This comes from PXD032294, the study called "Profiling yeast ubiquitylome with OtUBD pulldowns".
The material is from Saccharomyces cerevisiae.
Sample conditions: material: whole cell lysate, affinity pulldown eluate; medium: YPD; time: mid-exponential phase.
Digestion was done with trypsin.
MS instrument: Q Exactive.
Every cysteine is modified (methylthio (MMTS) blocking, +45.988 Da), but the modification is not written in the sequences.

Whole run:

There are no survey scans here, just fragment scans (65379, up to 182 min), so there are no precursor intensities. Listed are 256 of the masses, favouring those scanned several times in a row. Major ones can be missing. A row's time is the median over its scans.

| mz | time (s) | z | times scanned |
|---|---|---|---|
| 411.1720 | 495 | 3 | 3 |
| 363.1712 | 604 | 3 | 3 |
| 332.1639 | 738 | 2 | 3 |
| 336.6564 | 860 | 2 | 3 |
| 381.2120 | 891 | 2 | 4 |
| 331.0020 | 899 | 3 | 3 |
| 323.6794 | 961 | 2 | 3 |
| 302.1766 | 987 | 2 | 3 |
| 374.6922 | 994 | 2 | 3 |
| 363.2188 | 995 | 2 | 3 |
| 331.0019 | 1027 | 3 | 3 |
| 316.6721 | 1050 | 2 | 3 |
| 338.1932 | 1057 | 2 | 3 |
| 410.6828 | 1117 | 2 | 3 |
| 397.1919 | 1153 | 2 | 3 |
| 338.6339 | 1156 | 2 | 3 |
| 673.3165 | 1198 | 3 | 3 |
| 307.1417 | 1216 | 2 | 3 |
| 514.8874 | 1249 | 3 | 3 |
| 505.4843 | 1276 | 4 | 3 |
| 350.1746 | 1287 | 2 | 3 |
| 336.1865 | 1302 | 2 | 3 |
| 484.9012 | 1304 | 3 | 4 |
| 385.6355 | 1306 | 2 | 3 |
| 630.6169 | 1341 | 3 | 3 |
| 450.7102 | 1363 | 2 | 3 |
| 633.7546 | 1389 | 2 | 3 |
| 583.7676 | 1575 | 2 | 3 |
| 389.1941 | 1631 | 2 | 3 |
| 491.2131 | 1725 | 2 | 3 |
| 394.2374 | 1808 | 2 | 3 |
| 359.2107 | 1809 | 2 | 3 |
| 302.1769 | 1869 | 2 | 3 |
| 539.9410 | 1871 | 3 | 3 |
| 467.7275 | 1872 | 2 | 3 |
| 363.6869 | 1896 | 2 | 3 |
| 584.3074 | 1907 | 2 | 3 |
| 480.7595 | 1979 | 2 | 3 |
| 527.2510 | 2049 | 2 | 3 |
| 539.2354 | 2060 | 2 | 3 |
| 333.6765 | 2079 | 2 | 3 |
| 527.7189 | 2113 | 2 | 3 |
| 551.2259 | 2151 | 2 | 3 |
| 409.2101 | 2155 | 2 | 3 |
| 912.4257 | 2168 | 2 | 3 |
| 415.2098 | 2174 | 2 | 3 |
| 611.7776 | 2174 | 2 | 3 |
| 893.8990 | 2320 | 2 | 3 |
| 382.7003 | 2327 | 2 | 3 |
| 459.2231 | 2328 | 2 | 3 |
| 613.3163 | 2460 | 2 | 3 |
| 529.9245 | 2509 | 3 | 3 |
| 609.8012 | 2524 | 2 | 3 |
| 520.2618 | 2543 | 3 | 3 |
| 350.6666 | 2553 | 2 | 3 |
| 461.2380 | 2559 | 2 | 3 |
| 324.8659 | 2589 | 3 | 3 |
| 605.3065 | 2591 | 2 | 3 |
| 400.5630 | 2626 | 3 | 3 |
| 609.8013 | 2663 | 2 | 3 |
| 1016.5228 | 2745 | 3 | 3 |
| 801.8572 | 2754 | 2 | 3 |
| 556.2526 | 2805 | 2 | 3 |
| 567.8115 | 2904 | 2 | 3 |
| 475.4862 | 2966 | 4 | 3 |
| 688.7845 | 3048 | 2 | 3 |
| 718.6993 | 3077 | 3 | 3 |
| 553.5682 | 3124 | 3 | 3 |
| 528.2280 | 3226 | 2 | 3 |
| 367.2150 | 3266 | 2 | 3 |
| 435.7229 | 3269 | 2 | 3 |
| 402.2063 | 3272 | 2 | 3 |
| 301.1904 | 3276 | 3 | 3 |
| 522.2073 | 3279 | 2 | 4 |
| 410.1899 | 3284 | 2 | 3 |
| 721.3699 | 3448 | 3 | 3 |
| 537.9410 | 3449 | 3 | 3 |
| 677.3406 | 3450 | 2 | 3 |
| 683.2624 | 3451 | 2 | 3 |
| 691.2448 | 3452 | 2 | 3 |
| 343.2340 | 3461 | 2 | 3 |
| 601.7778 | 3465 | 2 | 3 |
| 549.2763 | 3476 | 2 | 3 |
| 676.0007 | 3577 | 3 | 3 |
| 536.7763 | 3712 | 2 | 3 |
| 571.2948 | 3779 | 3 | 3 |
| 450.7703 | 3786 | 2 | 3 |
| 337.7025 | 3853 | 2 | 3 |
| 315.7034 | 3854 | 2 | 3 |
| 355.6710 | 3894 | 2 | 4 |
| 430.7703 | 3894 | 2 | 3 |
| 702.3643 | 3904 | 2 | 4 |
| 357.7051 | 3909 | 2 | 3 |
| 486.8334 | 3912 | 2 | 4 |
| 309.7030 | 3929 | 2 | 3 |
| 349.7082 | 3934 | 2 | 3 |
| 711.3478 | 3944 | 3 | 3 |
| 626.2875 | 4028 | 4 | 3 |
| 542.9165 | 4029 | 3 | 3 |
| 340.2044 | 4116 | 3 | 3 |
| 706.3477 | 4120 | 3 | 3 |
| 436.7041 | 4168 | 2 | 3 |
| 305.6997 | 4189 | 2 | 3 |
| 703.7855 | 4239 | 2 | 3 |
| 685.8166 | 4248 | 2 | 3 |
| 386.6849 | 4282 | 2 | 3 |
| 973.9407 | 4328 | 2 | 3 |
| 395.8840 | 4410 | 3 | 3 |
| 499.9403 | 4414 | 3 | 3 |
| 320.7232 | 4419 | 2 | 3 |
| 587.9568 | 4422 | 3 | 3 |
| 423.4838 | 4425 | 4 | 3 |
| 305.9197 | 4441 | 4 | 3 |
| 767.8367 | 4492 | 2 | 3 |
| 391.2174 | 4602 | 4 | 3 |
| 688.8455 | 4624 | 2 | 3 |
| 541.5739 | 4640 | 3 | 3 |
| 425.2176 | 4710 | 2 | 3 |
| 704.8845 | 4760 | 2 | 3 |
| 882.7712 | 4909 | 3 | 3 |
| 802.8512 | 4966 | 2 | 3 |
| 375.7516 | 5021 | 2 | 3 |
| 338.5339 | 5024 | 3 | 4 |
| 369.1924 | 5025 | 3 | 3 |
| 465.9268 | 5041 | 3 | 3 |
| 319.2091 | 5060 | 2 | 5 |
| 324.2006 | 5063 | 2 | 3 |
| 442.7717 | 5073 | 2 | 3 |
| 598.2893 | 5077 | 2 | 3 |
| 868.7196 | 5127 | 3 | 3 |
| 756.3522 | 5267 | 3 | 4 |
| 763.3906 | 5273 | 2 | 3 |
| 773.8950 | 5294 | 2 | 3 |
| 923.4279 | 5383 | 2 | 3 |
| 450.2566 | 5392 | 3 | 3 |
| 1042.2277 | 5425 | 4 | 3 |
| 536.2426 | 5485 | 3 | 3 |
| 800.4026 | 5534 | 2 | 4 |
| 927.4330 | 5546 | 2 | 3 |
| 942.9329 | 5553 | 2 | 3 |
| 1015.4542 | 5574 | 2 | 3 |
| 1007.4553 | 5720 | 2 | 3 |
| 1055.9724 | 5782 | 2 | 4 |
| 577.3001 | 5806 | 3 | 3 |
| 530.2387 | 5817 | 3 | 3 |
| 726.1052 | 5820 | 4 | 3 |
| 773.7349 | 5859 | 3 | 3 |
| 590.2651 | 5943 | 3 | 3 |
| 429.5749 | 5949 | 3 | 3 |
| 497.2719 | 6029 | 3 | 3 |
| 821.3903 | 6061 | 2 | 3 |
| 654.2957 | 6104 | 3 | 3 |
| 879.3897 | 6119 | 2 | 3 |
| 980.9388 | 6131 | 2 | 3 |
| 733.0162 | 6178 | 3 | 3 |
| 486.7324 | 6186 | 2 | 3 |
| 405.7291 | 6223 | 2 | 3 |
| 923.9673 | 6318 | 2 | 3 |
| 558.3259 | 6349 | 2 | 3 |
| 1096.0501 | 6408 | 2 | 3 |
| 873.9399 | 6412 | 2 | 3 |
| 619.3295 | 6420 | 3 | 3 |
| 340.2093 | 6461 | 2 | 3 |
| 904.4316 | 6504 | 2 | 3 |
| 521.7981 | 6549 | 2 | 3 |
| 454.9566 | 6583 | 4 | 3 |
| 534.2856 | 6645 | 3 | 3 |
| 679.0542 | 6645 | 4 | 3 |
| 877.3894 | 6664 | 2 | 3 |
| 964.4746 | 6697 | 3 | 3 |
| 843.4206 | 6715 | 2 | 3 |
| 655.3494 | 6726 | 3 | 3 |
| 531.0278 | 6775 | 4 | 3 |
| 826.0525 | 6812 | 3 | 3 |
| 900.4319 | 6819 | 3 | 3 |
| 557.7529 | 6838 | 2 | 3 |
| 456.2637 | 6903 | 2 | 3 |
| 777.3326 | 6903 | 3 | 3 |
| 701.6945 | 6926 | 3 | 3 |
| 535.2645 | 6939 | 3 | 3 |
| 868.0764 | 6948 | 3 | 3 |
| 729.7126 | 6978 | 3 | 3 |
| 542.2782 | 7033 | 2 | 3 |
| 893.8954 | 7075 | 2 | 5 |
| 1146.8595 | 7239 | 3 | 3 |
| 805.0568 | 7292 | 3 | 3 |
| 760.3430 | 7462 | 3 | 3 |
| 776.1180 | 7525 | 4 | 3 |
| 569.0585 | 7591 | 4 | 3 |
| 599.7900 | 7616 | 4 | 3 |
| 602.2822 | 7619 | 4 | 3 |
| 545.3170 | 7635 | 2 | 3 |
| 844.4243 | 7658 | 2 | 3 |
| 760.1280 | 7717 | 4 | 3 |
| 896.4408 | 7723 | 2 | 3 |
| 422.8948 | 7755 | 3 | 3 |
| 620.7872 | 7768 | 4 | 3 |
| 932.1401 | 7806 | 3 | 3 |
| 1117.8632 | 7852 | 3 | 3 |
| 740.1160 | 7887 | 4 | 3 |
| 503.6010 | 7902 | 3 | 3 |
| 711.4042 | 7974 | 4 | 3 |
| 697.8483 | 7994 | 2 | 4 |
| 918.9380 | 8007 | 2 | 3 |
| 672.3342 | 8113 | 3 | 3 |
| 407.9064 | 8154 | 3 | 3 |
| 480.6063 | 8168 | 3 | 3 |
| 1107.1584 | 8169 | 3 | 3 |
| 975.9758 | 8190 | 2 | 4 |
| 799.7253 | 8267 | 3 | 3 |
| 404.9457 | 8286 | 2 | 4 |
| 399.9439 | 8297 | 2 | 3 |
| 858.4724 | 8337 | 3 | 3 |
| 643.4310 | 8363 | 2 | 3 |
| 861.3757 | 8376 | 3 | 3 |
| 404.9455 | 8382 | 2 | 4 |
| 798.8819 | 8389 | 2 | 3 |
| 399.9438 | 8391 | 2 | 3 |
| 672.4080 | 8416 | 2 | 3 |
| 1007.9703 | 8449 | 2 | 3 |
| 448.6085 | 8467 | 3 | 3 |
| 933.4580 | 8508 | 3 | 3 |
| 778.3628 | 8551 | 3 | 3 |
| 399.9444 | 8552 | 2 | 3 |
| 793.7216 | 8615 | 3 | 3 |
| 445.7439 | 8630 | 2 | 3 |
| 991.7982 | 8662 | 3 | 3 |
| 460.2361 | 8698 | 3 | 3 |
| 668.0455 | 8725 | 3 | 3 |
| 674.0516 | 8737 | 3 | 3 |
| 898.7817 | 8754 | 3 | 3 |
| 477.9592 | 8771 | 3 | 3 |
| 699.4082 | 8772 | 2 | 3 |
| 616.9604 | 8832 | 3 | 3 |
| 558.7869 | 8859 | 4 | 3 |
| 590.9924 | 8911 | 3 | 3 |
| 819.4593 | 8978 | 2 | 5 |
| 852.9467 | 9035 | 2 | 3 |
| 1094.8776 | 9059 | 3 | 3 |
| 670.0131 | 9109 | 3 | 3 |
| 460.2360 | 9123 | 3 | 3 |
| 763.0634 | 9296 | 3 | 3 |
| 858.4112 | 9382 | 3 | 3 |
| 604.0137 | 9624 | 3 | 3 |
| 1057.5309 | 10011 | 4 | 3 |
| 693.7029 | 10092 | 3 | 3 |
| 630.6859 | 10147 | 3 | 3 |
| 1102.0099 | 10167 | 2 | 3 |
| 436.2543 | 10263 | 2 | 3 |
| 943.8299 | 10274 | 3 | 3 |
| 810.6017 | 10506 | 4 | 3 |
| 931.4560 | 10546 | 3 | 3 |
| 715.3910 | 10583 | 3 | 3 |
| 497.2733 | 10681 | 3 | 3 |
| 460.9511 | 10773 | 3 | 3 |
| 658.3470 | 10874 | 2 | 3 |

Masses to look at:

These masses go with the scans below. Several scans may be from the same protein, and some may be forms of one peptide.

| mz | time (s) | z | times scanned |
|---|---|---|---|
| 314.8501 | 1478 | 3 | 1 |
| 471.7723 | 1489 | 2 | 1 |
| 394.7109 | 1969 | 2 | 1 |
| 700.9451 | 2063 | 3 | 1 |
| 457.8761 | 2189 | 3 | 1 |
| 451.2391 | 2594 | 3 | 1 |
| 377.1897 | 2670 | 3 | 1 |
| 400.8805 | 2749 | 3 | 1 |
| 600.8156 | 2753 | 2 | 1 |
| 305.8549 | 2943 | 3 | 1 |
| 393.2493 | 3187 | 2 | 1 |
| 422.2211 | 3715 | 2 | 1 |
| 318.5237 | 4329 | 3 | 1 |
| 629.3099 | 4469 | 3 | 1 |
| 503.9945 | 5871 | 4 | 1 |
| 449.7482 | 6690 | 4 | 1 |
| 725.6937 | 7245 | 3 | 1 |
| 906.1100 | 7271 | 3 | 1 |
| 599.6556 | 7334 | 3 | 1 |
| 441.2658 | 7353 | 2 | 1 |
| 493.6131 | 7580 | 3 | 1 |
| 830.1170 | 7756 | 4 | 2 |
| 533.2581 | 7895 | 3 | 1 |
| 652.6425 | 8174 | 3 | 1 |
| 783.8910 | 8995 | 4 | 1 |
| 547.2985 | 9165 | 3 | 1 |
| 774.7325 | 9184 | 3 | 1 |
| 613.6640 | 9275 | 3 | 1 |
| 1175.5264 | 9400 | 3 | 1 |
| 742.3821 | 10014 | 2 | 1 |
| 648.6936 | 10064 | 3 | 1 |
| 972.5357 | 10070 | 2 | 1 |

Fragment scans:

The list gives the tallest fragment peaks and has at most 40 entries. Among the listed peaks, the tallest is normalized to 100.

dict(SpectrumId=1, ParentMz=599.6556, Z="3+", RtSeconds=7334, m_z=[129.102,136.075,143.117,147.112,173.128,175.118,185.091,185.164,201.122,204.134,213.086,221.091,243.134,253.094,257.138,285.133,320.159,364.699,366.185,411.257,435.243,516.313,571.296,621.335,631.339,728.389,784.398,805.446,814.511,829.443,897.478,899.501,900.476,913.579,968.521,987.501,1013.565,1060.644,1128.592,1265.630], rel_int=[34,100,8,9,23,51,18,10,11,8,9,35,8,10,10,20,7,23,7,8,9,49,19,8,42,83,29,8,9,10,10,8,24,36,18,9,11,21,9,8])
Assignments: 175.118 -> y1, 516.313 -> y4, 631.339 -> y5, 728.389 -> y6, 364.699 -> y6^2, 829.443 -> y7, 900.476 -> y8, 1013.565 -> y9, 1128.592 -> y10, 1265.630 -> y11, 221.091 -> b2, 320.159 -> b3, 784.398 -> b7, 897.478 -> b8, 968.521 -> b9, 185.091 -> internal-PN[+0.9840]-CO, 213.086 -> internal-PN[+0.9840], 253.094 -> internal-HD, 136.075 -> immonium Y
Top candidate: YGVIVHDIATPN[+0.9840]LIDR - 99%

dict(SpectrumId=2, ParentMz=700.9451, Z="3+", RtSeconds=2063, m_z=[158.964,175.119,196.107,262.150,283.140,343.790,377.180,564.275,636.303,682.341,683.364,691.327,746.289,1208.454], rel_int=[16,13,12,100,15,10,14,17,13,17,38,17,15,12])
Assignments: 175.119 -> y1, 262.150 -> y2, 377.180 -> y3, 691.327 -> y6, 1208.454 -> y11, 746.289 -> b7, 283.140 -> b3-NH3
Top candidate: NGKDSDEFGDDDDGEKDSR - 90%

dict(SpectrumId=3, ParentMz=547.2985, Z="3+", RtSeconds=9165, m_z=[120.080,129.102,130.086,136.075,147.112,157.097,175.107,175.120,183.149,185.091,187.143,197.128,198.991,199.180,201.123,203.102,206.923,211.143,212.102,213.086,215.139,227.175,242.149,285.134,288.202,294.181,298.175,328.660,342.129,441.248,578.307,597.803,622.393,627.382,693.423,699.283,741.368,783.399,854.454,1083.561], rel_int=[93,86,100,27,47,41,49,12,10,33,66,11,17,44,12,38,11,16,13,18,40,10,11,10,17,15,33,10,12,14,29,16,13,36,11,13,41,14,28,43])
Assignments: 147.112 -> y1, 294.181 -> y2, 441.248 -> y3, 578.307 -> y4, 741.368 -> y5, 854.454 -> y6, 1083.561 -> y8, 203.102 -> b2, 129.102 -> y1-H2O, 130.086 -> y1-NH3, 597.803 -> y9-NH3^2, 185.091 -> b2-H2O, 298.175 -> b3-H2O, 175.107 -> a2, 187.143 -> internal-TL-CO, 197.128 -> internal-TL-H2O, 199.180 -> internal-LL-CO, 215.139 -> internal-TL, 227.175 -> internal-LL, 242.149 -> internal-LQ, 285.134 -> internal-HF, 120.080 -> immonium F, 136.075 -> immonium Y
Top candidate: TTLLQTQLYHFFK - 99%

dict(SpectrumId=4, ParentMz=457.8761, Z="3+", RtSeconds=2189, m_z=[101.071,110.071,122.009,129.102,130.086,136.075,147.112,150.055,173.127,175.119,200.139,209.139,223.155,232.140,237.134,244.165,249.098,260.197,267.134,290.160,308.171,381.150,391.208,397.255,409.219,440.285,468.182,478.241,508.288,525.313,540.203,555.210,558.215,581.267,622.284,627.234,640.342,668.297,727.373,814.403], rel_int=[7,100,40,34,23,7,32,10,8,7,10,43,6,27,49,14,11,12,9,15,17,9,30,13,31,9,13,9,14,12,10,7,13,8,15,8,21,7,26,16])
Assignments: 147.112 -> y1, 260.197 -> y2, 397.255 -> y3, 525.313 -> y4, 640.342 -> y5, 727.373 -> y6, 814.403 -> y7, 237.134 -> b2, 308.171 -> b3, 409.219 -> b4, 558.215 -> b5, 129.102 -> y1-H2O, 130.086 -> y1-NH3, 508.288 -> y4-NH3, 290.160 -> b3-H2O, 391.208 -> b4-H2O, 540.203 -> b5-H2O, 627.234 -> b6-H2O, 209.139 -> a2, 381.150 -> internal-DQH, 468.182 -> internal-SDQH, 101.071 -> immonium Q, 110.071 -> immonium H
Top candidate: HVATCSSDQHIK - 99%

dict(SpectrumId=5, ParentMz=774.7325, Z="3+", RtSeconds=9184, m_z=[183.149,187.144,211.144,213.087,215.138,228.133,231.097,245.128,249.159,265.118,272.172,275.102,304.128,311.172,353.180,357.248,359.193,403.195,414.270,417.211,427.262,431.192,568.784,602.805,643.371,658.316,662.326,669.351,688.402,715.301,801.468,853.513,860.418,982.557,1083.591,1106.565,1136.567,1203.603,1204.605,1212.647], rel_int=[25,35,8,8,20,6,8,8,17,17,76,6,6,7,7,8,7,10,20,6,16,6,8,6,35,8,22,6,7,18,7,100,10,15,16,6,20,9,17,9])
Assignments: 357.248 -> y3, 414.270 -> y4, 643.371 -> y7, 853.513 -> y9, 427.262 -> y9^2, 982.557 -> y10, 1083.591 -> y11, 1212.647 -> y12, 275.102 -> b2-H2O, 431.192 -> b4-H2O, 658.316 -> b6-H2O, 265.118 -> a2
Top candidate: EYGVNITFSVETEPLGTAGPLK - 90%

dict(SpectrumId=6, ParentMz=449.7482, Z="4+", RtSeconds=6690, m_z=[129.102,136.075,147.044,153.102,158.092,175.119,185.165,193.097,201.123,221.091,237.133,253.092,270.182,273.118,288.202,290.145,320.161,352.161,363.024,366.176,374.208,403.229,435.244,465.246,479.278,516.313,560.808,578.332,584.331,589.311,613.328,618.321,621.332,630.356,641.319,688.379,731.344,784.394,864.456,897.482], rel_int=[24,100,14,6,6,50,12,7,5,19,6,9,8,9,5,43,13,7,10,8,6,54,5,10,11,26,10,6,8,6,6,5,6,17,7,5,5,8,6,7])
Compared with scan 1, the neutral mass is about 0.98 Da lighter. The peaks in common include that scan's b2, b3, b7, b8, y1 and y4. Shifted by that mass: scan 1's y5 to 630.356.
Assignments: 175.119 -> y1, 290.145 -> y2, 403.229 -> y3, 516.313 -> y4, 630.356 -> y5, 221.091 -> b2, 320.161 -> b3, 784.394 -> b7, 897.482 -> b8, 158.092 -> y1-NH3, 273.118 -> y2-NH3, 613.328 -> y5-NH3, 193.097 -> a2, 237.133 -> internal-VH, 253.092 -> internal-HD, 270.182 -> internal-GVI, 352.161 -> internal-VHD, 366.176 -> internal-HDI, 465.246 -> internal-IVHD, 136.075 -> immonium Y
Top candidate: YGVIVHDIATPNLIDR - 99%

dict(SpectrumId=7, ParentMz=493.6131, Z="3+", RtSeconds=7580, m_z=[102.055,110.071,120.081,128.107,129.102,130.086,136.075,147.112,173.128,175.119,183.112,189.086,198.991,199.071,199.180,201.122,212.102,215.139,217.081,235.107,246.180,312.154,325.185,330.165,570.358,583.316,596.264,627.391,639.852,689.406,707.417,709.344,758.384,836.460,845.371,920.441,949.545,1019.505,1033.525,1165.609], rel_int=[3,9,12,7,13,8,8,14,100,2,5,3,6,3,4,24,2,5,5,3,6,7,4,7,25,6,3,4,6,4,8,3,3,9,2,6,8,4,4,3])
Assignments: 147.112 -> y1, 246.180 -> y2, 570.358 -> y5, 707.417 -> y6, 836.460 -> y7, 949.545 -> y8, 1165.609 -> y10, 583.316 -> y10^2, 639.852 -> y11^2, 201.122 -> b2, 129.102 -> y1-H2O, 130.086 -> y1-NH3, 183.112 -> b2-H2O, 173.128 -> a2, 189.086 -> internal-SE-CO, 199.071 -> internal-SE-H2O, 212.102 -> internal-PN, 217.081 -> internal-SE, 312.154 -> internal-LSE-H2O, 325.185 -> internal-PNI, 330.165 -> internal-LSE, 102.055 -> immonium E, 110.071 -> immonium H
Top candidate: SILSEIEHPNIVK - 99%

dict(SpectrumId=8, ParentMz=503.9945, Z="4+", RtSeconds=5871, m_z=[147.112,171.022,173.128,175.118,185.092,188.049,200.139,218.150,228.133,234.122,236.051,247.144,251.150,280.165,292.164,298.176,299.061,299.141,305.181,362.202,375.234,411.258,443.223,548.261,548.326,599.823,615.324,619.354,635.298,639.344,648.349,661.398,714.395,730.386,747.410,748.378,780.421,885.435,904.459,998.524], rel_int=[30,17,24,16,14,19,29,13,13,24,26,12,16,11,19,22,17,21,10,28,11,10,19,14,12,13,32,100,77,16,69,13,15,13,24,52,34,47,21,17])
Assignments: 147.112 -> y1, 218.150 -> y2, 305.181 -> y3, 362.202 -> y4, 548.261 -> y6, 635.298 -> y7, 748.378 -> y8, 885.435 -> y9, 443.223 -> y9^2, 998.524 -> y10, 599.823 -> y12^2, 648.349 -> y13^2, 200.139 -> y2-H2O, 639.344 -> y13-H2O^2, 236.051 -> a2, 185.092 -> internal-PS, 251.150 -> internal-LH, 280.165 -> internal-PSI-H2O, 292.164 -> internal-YK, 298.176 -> internal-PSI, 411.258 -> internal-PSIL, 661.398 -> internal-PSILHL
Top candidate: NCYYKPSILHLSGEGSAK - 99%

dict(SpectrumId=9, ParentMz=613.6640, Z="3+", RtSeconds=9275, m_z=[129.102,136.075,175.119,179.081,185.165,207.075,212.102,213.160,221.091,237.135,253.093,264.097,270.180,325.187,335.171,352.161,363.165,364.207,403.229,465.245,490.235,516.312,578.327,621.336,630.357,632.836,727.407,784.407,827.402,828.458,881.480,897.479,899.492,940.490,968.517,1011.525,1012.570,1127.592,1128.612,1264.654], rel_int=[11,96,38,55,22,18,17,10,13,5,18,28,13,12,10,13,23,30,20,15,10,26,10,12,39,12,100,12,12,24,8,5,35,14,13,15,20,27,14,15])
Against scan 6, the neutral mass is about 43.01 Da heavier. Recurring here: scan 6's y1, y3, y4 and y5. Shifted by that mass: scan 6's b2 to 264.097, b3 to 363.165, b7 to 827.402, b8 to 940.490.
Assignments: 175.119 -> y1, 403.229 -> y3, 516.312 -> y4, 630.357 -> y5, 727.407 -> y6, 364.207 -> y6^2, 828.458 -> y7, 899.492 -> y8, 1012.570 -> y9, 1127.592 -> y10, 1264.654 -> y11, 632.836 -> y11^2, 207.075 -> b1, 264.097 -> b2, 363.165 -> b3, 827.402 -> b7, 940.490 -> b8, 1011.525 -> b9, 881.480 -> y8-H2O, 179.081 -> a1, 335.171 -> a3, 185.165 -> internal-VI-CO, 212.102 -> internal-PN, 213.160 -> internal-VI, 237.135 -> internal-VH, 253.093 -> internal-HD, 270.180 -> internal-GVI, 325.187 -> internal-PNL, 352.161 -> internal-VHD, 465.245 -> internal-IVHD, 136.075 -> immonium Y
Top candidate: [+43.0058]-YGVIVHDIATPNLIDR - 85%; or none of these - 15%

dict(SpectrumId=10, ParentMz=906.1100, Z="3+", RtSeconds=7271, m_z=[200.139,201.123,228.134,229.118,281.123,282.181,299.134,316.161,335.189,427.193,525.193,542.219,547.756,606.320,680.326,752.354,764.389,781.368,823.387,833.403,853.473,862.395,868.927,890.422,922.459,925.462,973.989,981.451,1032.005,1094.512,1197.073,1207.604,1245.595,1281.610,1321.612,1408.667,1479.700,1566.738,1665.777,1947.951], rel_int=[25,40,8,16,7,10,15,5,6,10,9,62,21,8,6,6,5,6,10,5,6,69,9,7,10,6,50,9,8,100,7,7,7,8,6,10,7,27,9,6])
Assignments: 335.189 -> y3, 606.320 -> y5, 1094.512 -> y9, 547.756 -> y9^2, 1207.604 -> y10, 1321.612 -> y11, 1408.667 -> y12, 1479.700 -> y13, 1566.738 -> y14, 1665.777 -> y15, 833.403 -> y15^2, 868.927 -> y16^2, 925.462 -> y17^2, 973.989 -> y18^2, 229.118 -> b2, 201.123 -> a2, 200.139 -> internal-NL-CO, 228.134 -> internal-NL, 281.123 -> internal-PSN-H2O, 282.181 -> internal-PLA, 299.134 -> internal-PSN, 427.193 -> internal-PSNQ, 542.219 -> internal-PSNQD
Top candidate: EVPSNQDPLAVSASNLPEFDRDSTK - 99%

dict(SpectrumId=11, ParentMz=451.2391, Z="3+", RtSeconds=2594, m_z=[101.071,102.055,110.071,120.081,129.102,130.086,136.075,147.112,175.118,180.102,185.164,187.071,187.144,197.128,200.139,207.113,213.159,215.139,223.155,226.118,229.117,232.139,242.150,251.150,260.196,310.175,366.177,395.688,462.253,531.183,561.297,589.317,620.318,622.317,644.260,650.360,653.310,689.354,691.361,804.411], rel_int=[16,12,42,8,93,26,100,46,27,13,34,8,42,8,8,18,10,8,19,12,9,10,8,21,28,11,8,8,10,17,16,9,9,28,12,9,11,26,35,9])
Assignments: 147.112 -> y1, 310.175 -> y2, 622.317 -> y5, 129.102 -> y1-H2O, 130.086 -> y1-NH3, 197.128 -> b2-CH4SO, 101.071 -> immonium Q, 136.075 -> immonium Y
Top candidate: IM[+15.9949]NLNKPSQYK - 90%

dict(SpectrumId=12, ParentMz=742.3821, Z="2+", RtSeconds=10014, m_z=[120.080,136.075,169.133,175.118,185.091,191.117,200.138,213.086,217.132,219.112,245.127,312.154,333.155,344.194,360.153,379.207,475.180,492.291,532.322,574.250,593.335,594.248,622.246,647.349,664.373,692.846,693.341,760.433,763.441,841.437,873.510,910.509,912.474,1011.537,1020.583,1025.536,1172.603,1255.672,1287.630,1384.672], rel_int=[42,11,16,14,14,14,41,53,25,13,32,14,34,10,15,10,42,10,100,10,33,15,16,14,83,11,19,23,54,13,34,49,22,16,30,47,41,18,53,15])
Assignments: 175.118 -> y1, 379.207 -> y3, 492.291 -> y4, 593.335 -> y5, 664.373 -> y6, 763.441 -> y7, 910.509 -> y8, 1025.536 -> y9, 1172.603 -> y10, 1287.630 -> y11, 1384.672 -> y12, 692.846 -> y12^2, 312.154 -> b3, 574.250 -> b5, 647.349 -> y6-NH3, 169.133 -> a2, 185.091 -> internal-PD-CO, 213.086 -> internal-PD, 360.153 -> internal-PDF, 475.180 -> internal-PDFD, 622.246 -> internal-PDFDF, 120.080 -> immonium F
Top candidate: VPDFDFVATLFGR - 99%

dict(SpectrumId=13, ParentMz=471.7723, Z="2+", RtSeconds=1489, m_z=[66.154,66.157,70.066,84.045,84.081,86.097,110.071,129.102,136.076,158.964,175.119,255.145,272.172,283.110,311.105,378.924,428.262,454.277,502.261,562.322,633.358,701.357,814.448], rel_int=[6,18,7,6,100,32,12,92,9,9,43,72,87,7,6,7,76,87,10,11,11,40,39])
Assignments: 175.119 -> y1, 272.172 -> y2, 502.261 -> y4, 701.357 -> y6, 814.448 -> y7, 255.145 -> y2-NH3, 70.066 -> immonium P, 84.045 -> immonium E-H2O, 84.081 -> immonium K-NH3, 86.097 -> immonium L/I
Top candidate: KLAQTEPR - 99%

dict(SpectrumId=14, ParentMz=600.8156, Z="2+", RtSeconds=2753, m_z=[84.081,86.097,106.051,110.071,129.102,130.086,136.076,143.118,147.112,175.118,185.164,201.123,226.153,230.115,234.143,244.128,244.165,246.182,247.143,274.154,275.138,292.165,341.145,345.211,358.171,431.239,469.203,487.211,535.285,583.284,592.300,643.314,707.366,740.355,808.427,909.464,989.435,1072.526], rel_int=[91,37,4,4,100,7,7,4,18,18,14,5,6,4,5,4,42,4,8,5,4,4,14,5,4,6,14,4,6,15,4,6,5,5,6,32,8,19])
Assignments: 147.112 -> y1, 244.165 -> y2, 345.211 -> y3, 707.366 -> y6, 808.427 -> y7, 909.464 -> y8, 1072.526 -> y9, 292.165 -> b2, 129.102 -> y1-H2O, 130.086 -> y1-NH3, 226.153 -> y2-H2O, 274.154 -> b2-H2O, 275.138 -> b2-NH3, 592.300 -> precursor-NH3^2, 84.081 -> immonium K-NH3, 136.076 -> immonium Y
Top candidate: KYTTFNTTPK - 99%

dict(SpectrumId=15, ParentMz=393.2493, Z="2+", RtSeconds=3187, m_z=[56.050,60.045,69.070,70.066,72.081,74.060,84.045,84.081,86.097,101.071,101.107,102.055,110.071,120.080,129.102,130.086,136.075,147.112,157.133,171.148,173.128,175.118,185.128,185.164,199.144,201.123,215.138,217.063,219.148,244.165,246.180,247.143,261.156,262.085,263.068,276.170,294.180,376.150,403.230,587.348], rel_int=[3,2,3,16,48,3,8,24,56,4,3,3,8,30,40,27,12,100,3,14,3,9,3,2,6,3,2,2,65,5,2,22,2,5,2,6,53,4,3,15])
Assignments: 175.118 -> y1, 403.230 -> y3, 587.348 -> y5, 294.180 -> y5^2, 199.144 -> b2, 171.148 -> a2, 72.081 -> immonium V, 84.045 -> immonium E-H2O, 86.097 -> immonium L/I, 102.055 -> immonium E
Top candidate: VVAIVER - 30%; or none of these - 70%

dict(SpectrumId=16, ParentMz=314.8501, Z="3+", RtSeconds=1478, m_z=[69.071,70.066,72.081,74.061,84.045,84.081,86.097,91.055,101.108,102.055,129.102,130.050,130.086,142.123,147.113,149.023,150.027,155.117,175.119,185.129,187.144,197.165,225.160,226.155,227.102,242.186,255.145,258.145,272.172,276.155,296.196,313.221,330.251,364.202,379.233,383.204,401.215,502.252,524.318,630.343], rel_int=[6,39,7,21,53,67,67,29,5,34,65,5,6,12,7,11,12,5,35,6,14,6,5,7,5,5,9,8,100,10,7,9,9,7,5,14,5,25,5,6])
Assignments: 175.119 -> y1, 272.172 -> y2, 401.215 -> y3, 242.186 -> b2, 313.221 -> b3, 255.145 -> y2-NH3, 383.204 -> y3-H2O, 225.160 -> b2-NH3, 296.196 -> b3-NH3, 524.318 -> b5-H2O, 101.108 -> a1, 185.129 -> internal-LA, 227.102 -> internal-EP, 70.066 -> immonium P, 74.061 -> immonium T, 84.045 -> immonium E-H2O, 84.081 -> immonium K-NH3, 86.097 -> immonium L/I, 102.055 -> immonium E
Top candidate: KLAQTEPR - 99%

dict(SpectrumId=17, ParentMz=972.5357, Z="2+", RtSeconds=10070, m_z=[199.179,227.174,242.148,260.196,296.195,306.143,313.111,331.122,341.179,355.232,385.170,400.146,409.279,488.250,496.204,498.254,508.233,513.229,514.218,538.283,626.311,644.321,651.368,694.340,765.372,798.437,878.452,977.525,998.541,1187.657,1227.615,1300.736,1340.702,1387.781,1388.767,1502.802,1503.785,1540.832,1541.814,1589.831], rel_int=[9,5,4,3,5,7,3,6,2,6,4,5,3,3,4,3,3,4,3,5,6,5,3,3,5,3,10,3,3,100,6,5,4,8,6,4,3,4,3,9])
Assignments: 508.233 -> y4, 694.340 -> y6, 765.372 -> y7, 878.452 -> y8, 977.525 -> y9, 1187.657 -> y11, 1300.736 -> y12, 1387.781 -> y13, 1502.802 -> y14, 1589.831 -> y15, 227.174 -> b2, 355.232 -> b3, 644.321 -> b6, 626.311 -> b6-H2O, 199.179 -> a2, 242.148 -> internal-IQ, 313.111 -> internal-QSD-H2O, 331.122 -> internal-QSD
Top candidate: LIQSDSIPLVLASVACIR - 99%

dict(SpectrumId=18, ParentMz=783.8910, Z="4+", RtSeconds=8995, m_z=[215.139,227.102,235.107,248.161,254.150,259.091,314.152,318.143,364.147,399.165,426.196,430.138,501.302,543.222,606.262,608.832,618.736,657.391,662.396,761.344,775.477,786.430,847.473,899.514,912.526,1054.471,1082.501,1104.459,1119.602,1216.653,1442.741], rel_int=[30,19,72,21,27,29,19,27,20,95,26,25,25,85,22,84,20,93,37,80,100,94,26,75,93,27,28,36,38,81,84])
Assignments: no assignments
Top candidate: not identified

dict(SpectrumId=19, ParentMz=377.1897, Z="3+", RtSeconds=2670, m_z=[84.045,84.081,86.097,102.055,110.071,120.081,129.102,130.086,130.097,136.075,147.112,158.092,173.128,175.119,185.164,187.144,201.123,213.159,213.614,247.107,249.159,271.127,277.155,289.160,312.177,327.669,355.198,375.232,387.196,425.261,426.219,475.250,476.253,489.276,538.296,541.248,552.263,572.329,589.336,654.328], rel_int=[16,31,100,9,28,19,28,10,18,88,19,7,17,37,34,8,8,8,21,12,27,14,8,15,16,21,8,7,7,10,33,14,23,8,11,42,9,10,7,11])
Assignments: 175.119 -> y1, 312.177 -> y2, 425.261 -> y3, 572.329 -> y4, 355.198 -> y5^2, 158.092 -> y1-NH3, 84.045 -> immonium E-H2O, 86.097 -> immonium L/I, 102.055 -> immonium E, 110.071 -> immonium H, 120.081 -> immonium F, 136.075 -> immonium Y
Top candidate: QYEHFIHR - 99%

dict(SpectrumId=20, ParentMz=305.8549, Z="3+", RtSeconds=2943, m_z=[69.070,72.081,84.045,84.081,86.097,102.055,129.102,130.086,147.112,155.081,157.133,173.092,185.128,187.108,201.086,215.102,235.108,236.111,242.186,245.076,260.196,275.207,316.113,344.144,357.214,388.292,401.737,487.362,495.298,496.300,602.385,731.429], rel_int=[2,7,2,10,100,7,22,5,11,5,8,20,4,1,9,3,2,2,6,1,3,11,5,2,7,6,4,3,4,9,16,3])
Assignments: 147.112 -> y1, 275.207 -> y2, 388.292 -> y3, 487.362 -> y4, 602.385 -> y5, 731.429 -> y6, 401.737 -> y7^2, 185.128 -> b2, 129.102 -> y1-H2O, 130.086 -> y1-NH3, 357.214 -> y6-H2O^2, 157.133 -> a2, 173.092 -> internal-AE-CO, 187.108 -> internal-DV-CO, 201.086 -> internal-AE, 215.102 -> internal-DV, 242.186 -> internal-LK, 245.076 -> internal-ED, 316.113 -> internal-AED, 344.144 -> internal-EDV, 72.081 -> immonium V, 84.045 -> immonium E-H2O, 84.081 -> immonium K-NH3, 86.097 -> immonium L/I, 102.055 -> immonium E
Top candidate: LAEDVLKK - 99%

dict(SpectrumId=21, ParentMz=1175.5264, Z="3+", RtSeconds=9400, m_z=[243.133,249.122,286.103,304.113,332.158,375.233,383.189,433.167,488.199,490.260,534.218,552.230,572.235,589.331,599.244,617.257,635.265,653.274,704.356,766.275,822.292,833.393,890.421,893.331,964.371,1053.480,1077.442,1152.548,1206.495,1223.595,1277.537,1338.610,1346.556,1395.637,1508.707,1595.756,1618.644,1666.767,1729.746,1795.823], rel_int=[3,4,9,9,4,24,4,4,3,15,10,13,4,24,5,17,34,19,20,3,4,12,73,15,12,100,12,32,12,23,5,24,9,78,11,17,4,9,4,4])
Assignments: 375.233 -> y3, 490.260 -> y4, 589.331 -> y5, 704.356 -> y6, 833.393 -> y7, 890.421 -> y8, 1053.480 -> y9, 1152.548 -> y10, 1223.595 -> y11, 1338.610 -> y12, 1395.637 -> y13, 1508.707 -> y14, 1595.756 -> y15, 1666.767 -> y16, 1795.823 -> y17, 304.113 -> b3, 552.230 -> b5, 653.274 -> b6, 1729.746 -> b16, 286.103 -> b3-H2O, 433.167 -> b4-H2O, 534.218 -> b5-H2O, 635.265 -> b6-H2O, 243.133 -> internal-LE, 249.122 -> internal-TF
Top candidate: SDTFTTPTAEM[+15.9949]M[+15.9949]EAALEASIGDAVYGEDVDTVR - 99%

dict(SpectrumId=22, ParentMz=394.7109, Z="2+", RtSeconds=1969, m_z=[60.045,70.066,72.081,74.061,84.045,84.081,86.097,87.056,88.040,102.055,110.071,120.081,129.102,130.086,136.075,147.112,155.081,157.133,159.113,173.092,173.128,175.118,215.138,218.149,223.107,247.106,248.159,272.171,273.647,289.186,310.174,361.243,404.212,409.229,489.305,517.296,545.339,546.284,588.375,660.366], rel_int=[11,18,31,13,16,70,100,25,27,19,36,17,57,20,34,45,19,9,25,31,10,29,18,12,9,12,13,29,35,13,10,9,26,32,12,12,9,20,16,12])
Assignments: 147.112 -> y1, 218.149 -> y2, 289.186 -> y3, 404.212 -> y4, 517.296 -> y5, 129.102 -> y1-H2O, 130.086 -> y1-NH3, 102.055 -> a1, 173.092 -> a2, 84.045 -> immonium E-H2O, 84.081 -> immonium K-NH3, 86.097 -> immonium L/I, 88.040 -> immonium D
Top candidate: EAALDAAK - 99%

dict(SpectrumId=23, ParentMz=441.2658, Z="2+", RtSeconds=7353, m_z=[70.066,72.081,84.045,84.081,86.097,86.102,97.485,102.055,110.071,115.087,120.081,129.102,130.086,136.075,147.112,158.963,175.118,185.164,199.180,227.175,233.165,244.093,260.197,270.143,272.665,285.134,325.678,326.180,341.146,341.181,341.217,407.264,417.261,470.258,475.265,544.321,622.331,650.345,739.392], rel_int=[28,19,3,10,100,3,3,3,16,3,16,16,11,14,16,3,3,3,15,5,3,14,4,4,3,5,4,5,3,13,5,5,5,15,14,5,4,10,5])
Assignments: 147.112 -> y1, 260.197 -> y2, 407.264 -> y3, 544.321 -> y4, 272.665 -> y4^2, 475.265 -> b4, 622.331 -> b5, 129.102 -> y1-H2O, 130.086 -> y1-NH3, 84.045 -> a1, 199.180 -> internal-LI-CO, 227.175 -> internal-LI, 285.134 -> internal-HF, 84.081 -> immonium K-NH3, 86.097 -> immonium L/I, 110.071 -> immonium H, 120.081 -> immonium F
Top candidate: [-17.0265]-QLIHFIK - 99%

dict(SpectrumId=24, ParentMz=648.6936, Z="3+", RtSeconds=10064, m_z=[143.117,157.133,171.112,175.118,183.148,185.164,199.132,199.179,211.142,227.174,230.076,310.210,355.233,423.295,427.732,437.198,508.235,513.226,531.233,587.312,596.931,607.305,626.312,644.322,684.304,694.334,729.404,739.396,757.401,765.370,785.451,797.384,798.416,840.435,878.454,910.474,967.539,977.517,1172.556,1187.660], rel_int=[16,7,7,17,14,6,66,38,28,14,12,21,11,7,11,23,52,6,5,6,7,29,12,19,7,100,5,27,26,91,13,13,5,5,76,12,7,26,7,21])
Same neutral mass as scan 17, at another charge and at about the same time. Shared peaks include scan 17's b3, b6, y4, y6, y7, y8, y9 and y11.
Assignments: 175.118 -> y1, 437.198 -> y3, 508.235 -> y4, 607.305 -> y5, 694.334 -> y6, 765.370 -> y7, 878.454 -> y8, 977.517 -> y9, 1187.660 -> y11, 227.174 -> b2, 355.233 -> b3, 644.322 -> b6, 757.401 -> b7, 967.539 -> b9, 626.312 -> b6-H2O, 739.396 -> b7-H2O, 199.179 -> a2, 143.117 -> internal-VA-CO, 171.112 -> internal-VA, 183.148 -> internal-IP-CO, 211.142 -> internal-IP, 310.210 -> internal-PLV, 423.295 -> internal-IPLV
Top candidate: LIQSDSIPLVLASVACIR - 99%

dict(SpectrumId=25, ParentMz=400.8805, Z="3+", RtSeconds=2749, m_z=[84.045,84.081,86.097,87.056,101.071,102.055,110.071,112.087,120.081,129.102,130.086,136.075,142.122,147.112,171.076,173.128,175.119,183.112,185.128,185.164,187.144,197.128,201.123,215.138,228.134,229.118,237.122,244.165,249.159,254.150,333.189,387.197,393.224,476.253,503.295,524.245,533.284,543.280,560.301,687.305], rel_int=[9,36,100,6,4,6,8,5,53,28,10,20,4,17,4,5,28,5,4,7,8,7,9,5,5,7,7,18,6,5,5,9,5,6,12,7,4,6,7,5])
Assignments: 147.112 -> y1, 244.165 -> y2, 560.301 -> y5, 129.102 -> y1-H2O, 130.086 -> y1-NH3, 543.280 -> y5-NH3, 476.253 -> b4-H2O, 84.081 -> immonium K-NH3, 87.056 -> immonium N, 120.081 -> immonium F, 136.075 -> immonium Y
Top candidate: KYTTFNTTPK - 90%

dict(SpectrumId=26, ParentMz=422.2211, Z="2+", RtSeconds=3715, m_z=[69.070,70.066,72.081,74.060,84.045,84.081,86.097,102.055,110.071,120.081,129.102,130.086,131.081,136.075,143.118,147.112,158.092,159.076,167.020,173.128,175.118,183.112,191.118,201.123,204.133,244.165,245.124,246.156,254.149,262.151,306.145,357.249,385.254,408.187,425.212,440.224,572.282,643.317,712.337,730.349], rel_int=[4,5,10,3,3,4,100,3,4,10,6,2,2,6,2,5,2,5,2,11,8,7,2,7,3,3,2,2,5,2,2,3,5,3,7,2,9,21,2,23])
Assignments: 175.118 -> y1, 262.151 -> y2, 425.212 -> y3, 572.282 -> y4, 643.317 -> y5, 730.349 -> y6, 201.123 -> b2, 158.092 -> y1-NH3, 245.124 -> y2-NH3, 408.187 -> y3-NH3, 712.337 -> y6-H2O, 183.112 -> b2-H2O, 254.149 -> b3-H2O, 173.128 -> a2, 244.165 -> a3, 131.081 -> internal-SA-CO, 159.076 -> internal-SA, 306.145 -> internal-SAF, 86.097 -> immonium L/I, 120.081 -> immonium F, 136.075 -> immonium Y
Top candidate: ISAFYSR - 99%

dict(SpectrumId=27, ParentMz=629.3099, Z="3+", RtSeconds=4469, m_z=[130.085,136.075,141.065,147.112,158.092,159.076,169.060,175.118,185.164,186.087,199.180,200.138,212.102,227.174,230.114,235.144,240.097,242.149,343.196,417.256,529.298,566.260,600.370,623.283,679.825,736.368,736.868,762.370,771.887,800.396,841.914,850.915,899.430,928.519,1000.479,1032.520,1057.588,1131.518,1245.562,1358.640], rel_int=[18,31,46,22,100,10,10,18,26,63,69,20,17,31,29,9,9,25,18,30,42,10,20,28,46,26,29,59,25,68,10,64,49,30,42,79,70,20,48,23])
Assignments: 147.112 -> y1, 417.256 -> y3, 762.370 -> y6, 899.430 -> y7, 1000.479 -> y8, 1131.518 -> y9, 566.260 -> y9^2, 1245.562 -> y10, 623.283 -> y10^2, 1358.640 -> y11, 679.825 -> y11^2, 736.368 -> y12^2, 771.887 -> y13^2, 800.396 -> y14^2, 850.915 -> y15^2, 186.087 -> b2, 130.085 -> y1-NH3, 841.914 -> y15-H2O^2, 169.060 -> b2-NH3, 158.092 -> a2, 141.065 -> internal-TG-H2O, 159.076 -> internal-TG, 199.180 -> internal-LL-CO, 212.102 -> internal-ATG-H2O, 227.174 -> internal-LL, 230.114 -> internal-ATG, 242.149 -> internal-GAL, 343.196 -> internal-TGAL, 736.868 -> y12^2 M+1
Top candidate: NATGALLNMTHSEENRK - 99%

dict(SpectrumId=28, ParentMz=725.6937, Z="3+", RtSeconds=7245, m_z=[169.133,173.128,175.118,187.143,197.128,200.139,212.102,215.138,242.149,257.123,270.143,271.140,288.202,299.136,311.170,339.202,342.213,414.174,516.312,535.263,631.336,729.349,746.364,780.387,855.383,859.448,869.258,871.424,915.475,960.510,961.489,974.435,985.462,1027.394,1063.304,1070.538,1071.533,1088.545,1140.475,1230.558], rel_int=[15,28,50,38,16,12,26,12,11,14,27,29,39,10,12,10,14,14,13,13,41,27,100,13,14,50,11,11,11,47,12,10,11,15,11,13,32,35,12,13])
Assignments: 175.118 -> y1, 516.312 -> y4, 631.336 -> y5, 746.364 -> y6, 859.448 -> y7, 1088.545 -> y9, 729.349 -> b7, 974.435 -> b10, 1070.538 -> y9-H2O, 1071.533 -> y9-NH3, 855.383 -> b9-H2O, 535.263 -> b11-H2O^2, 187.143 -> internal-TI-CO, 197.128 -> internal-TI-H2O, 215.138 -> internal-TI, 242.149 -> internal-IQ
Top candidate: DGKGEEIGSTIQTLN[+0.9840]DLIDR - 90%

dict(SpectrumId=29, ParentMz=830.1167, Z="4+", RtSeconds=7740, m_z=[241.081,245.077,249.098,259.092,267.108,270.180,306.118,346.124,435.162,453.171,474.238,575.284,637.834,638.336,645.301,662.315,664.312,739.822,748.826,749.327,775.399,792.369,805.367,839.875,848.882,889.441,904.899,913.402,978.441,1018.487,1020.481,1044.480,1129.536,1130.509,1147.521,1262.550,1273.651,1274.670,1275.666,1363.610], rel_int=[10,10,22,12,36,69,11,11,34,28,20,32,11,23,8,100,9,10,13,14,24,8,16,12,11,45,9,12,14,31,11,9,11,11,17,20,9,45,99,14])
Assignments: no assignments
Top candidate: no peptide assigned

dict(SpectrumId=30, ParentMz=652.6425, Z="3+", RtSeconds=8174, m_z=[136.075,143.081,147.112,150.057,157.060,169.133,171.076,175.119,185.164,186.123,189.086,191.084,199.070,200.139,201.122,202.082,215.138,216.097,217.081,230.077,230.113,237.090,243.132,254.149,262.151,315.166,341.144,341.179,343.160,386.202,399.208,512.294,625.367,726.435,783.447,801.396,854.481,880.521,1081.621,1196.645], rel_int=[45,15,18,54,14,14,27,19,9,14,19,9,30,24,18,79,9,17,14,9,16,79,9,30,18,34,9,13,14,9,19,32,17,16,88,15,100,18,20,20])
Assignments: no assignments
Top candidate: none found
Some peaks fit a peptide that may have been co-isolated: ESTSENLDNLAGTILHSR (3+, m/z 652.99): 175.119 -> y1, 217.081 -> b2, 262.151 -> y2, 399.208 -> y3, 512.294 -> y4, 783.447 -> y7, 854.481 -> y8, 1196.645 -> y11

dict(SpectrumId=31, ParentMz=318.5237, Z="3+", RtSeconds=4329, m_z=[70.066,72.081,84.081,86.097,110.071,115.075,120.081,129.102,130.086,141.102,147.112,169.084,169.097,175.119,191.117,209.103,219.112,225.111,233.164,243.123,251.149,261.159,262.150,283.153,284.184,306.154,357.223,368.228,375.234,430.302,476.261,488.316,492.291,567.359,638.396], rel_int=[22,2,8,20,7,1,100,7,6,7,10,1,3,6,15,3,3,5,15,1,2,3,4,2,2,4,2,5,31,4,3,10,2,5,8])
Assignments: 147.112 -> y1, 430.302 -> y4, 567.359 -> y5, 284.184 -> y5^2, 638.396 -> y6, 368.228 -> y7^2, 219.112 -> b2, 129.102 -> y1-H2O, 130.086 -> y1-NH3, 191.117 -> a2, 141.102 -> internal-AP-CO, 169.097 -> internal-AP, 209.103 -> internal-AH, 251.149 -> internal-HL, 306.154 -> internal-PAH, 476.261 -> internal-PAHLG, 70.066 -> immonium P, 84.081 -> immonium K-NH3, 86.097 -> immonium L/I, 110.071 -> immonium H, 120.081 -> immonium F
Top candidate: FAPAHLGLK - 99%

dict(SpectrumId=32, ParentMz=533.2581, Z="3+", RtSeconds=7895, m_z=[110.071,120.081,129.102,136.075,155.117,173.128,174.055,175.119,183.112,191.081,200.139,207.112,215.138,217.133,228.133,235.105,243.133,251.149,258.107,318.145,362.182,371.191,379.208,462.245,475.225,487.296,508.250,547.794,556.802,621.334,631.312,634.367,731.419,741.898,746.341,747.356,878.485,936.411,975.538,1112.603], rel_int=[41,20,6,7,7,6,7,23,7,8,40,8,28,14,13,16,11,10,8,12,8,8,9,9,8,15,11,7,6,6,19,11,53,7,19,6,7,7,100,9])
Assignments: no assignments
Top candidate: no confident match

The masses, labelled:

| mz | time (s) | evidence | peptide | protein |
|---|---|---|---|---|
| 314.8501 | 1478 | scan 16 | KLAQTEPR | VAC8 |
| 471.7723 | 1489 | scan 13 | KLAQTEPR | VAC8 |
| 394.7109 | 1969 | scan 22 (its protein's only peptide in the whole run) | EAALDAAK | MSP1 (rests on one peptide) |
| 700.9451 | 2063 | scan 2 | NGKDSDEFGDDDDGEKDSR | RRP12 |
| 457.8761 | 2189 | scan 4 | HVATCSSDQHIK | SEH1 |
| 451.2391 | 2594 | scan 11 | IM[+15.9949]NLNKPSQYK | TY2B-GR1 (or a close relative) |
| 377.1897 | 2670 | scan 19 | QYEHFIHR | MDH3 |
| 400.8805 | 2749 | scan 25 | KYTTFNTTPK | AAP1 |
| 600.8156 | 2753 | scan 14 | KYTTFNTTPK | AAP1 |
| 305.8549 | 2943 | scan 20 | LAEDVLKK | PSA1 |
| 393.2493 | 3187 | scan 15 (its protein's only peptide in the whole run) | VVAIVER (only a guess) | FMP52, if the peptide is right (rests on one peptide) |
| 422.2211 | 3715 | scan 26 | ISAFYSR | AAP1 |
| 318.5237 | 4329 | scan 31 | FAPAHLGLK | SEH1 |
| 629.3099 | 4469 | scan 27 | NATGALLNMTHSEENRK | VAC8 |
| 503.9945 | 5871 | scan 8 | NCYYKPSILHLSGEGSAK | TCB1 |
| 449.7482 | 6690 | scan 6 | YGVIVHDIATPNLIDR | PSA1 |
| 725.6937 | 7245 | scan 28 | DGKGEEIGSTIQTLN[+0.9840]DLIDR | TCB1 |
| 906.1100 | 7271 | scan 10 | EVPSNQDPLAVSASNLPEFDRDSTK | TY2B-GR1 (or a close relative) |
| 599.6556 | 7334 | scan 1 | YGVIVHDIATPN[+0.9840]LIDR | PSA1 |
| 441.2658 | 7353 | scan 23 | [-17.0265]-QLIHFIK | PTC4 |
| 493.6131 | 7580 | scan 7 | SILSEIEHPNIVK | YPK3 |
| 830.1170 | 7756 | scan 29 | unknown | - |
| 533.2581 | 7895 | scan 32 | unknown | - |
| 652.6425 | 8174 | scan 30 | unknown | - |
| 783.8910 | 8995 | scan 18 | unknown | - |
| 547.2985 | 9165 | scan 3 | TTLLQTQLYHFFK | SKS1 |
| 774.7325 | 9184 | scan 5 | EYGVNITFSVETEPLGTAGPLK | PSA1 |
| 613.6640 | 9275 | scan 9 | [+43.0058]-YGVIVHDIATPNLIDR | PSA1 |
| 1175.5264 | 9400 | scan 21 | SDTFTTPTAEM[+15.9949]M[+15.9949]EAALEASIGDAVYGEDVDTVR | GLY1 |
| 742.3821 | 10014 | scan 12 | VPDFDFVATLFGR | TCB1 |
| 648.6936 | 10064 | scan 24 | LIQSDSIPLVLASVACIR | VAC8 |
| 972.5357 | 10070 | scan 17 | LIQSDSIPLVLASVACIR | VAC8 |

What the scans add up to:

- Scans 1, 5, 6, 9 and 20: 3 peptides of Mannose-1-phosphate guanyltransferase (PSA1, P41940). These scans cover residues 70-99 and 144-159 of its 361 residues.
- Scans 4 and 31: 2 peptides of Nucleoporin SEH1 (SEH1, P53011). These scans cover residues 23-34 and 116-124 of its 349 residues.
- Scans 8, 12 and 28: 3 peptides of Tricalbin-1 (TCB1, Q12466). These scans cover residues 323-335, 597-616 and 950-967 of its 1186 residues.
- Scans 10 and 11: 2 peptides of Transposon Ty2-GR1 Gag-Pol polyprotein (TY2B-GR1, Q12337). These scans cover residues 25-49 and 348-358 of its 1770 residues. Each could also come from a close relative.
- Scans 13, 16, 17, 24 and 27: 3 peptides of Vacuolar protein 8 (VAC8, P39968). These scans cover residues 186-202, 244-251 and 300-317 of its 578 residues.
- Scans 14, 25 and 26: 2 peptides of Alanine/arginine aminopeptidase (AAP1, P37898). These scans cover residues 180-189 and 808-814 of its 856 residues.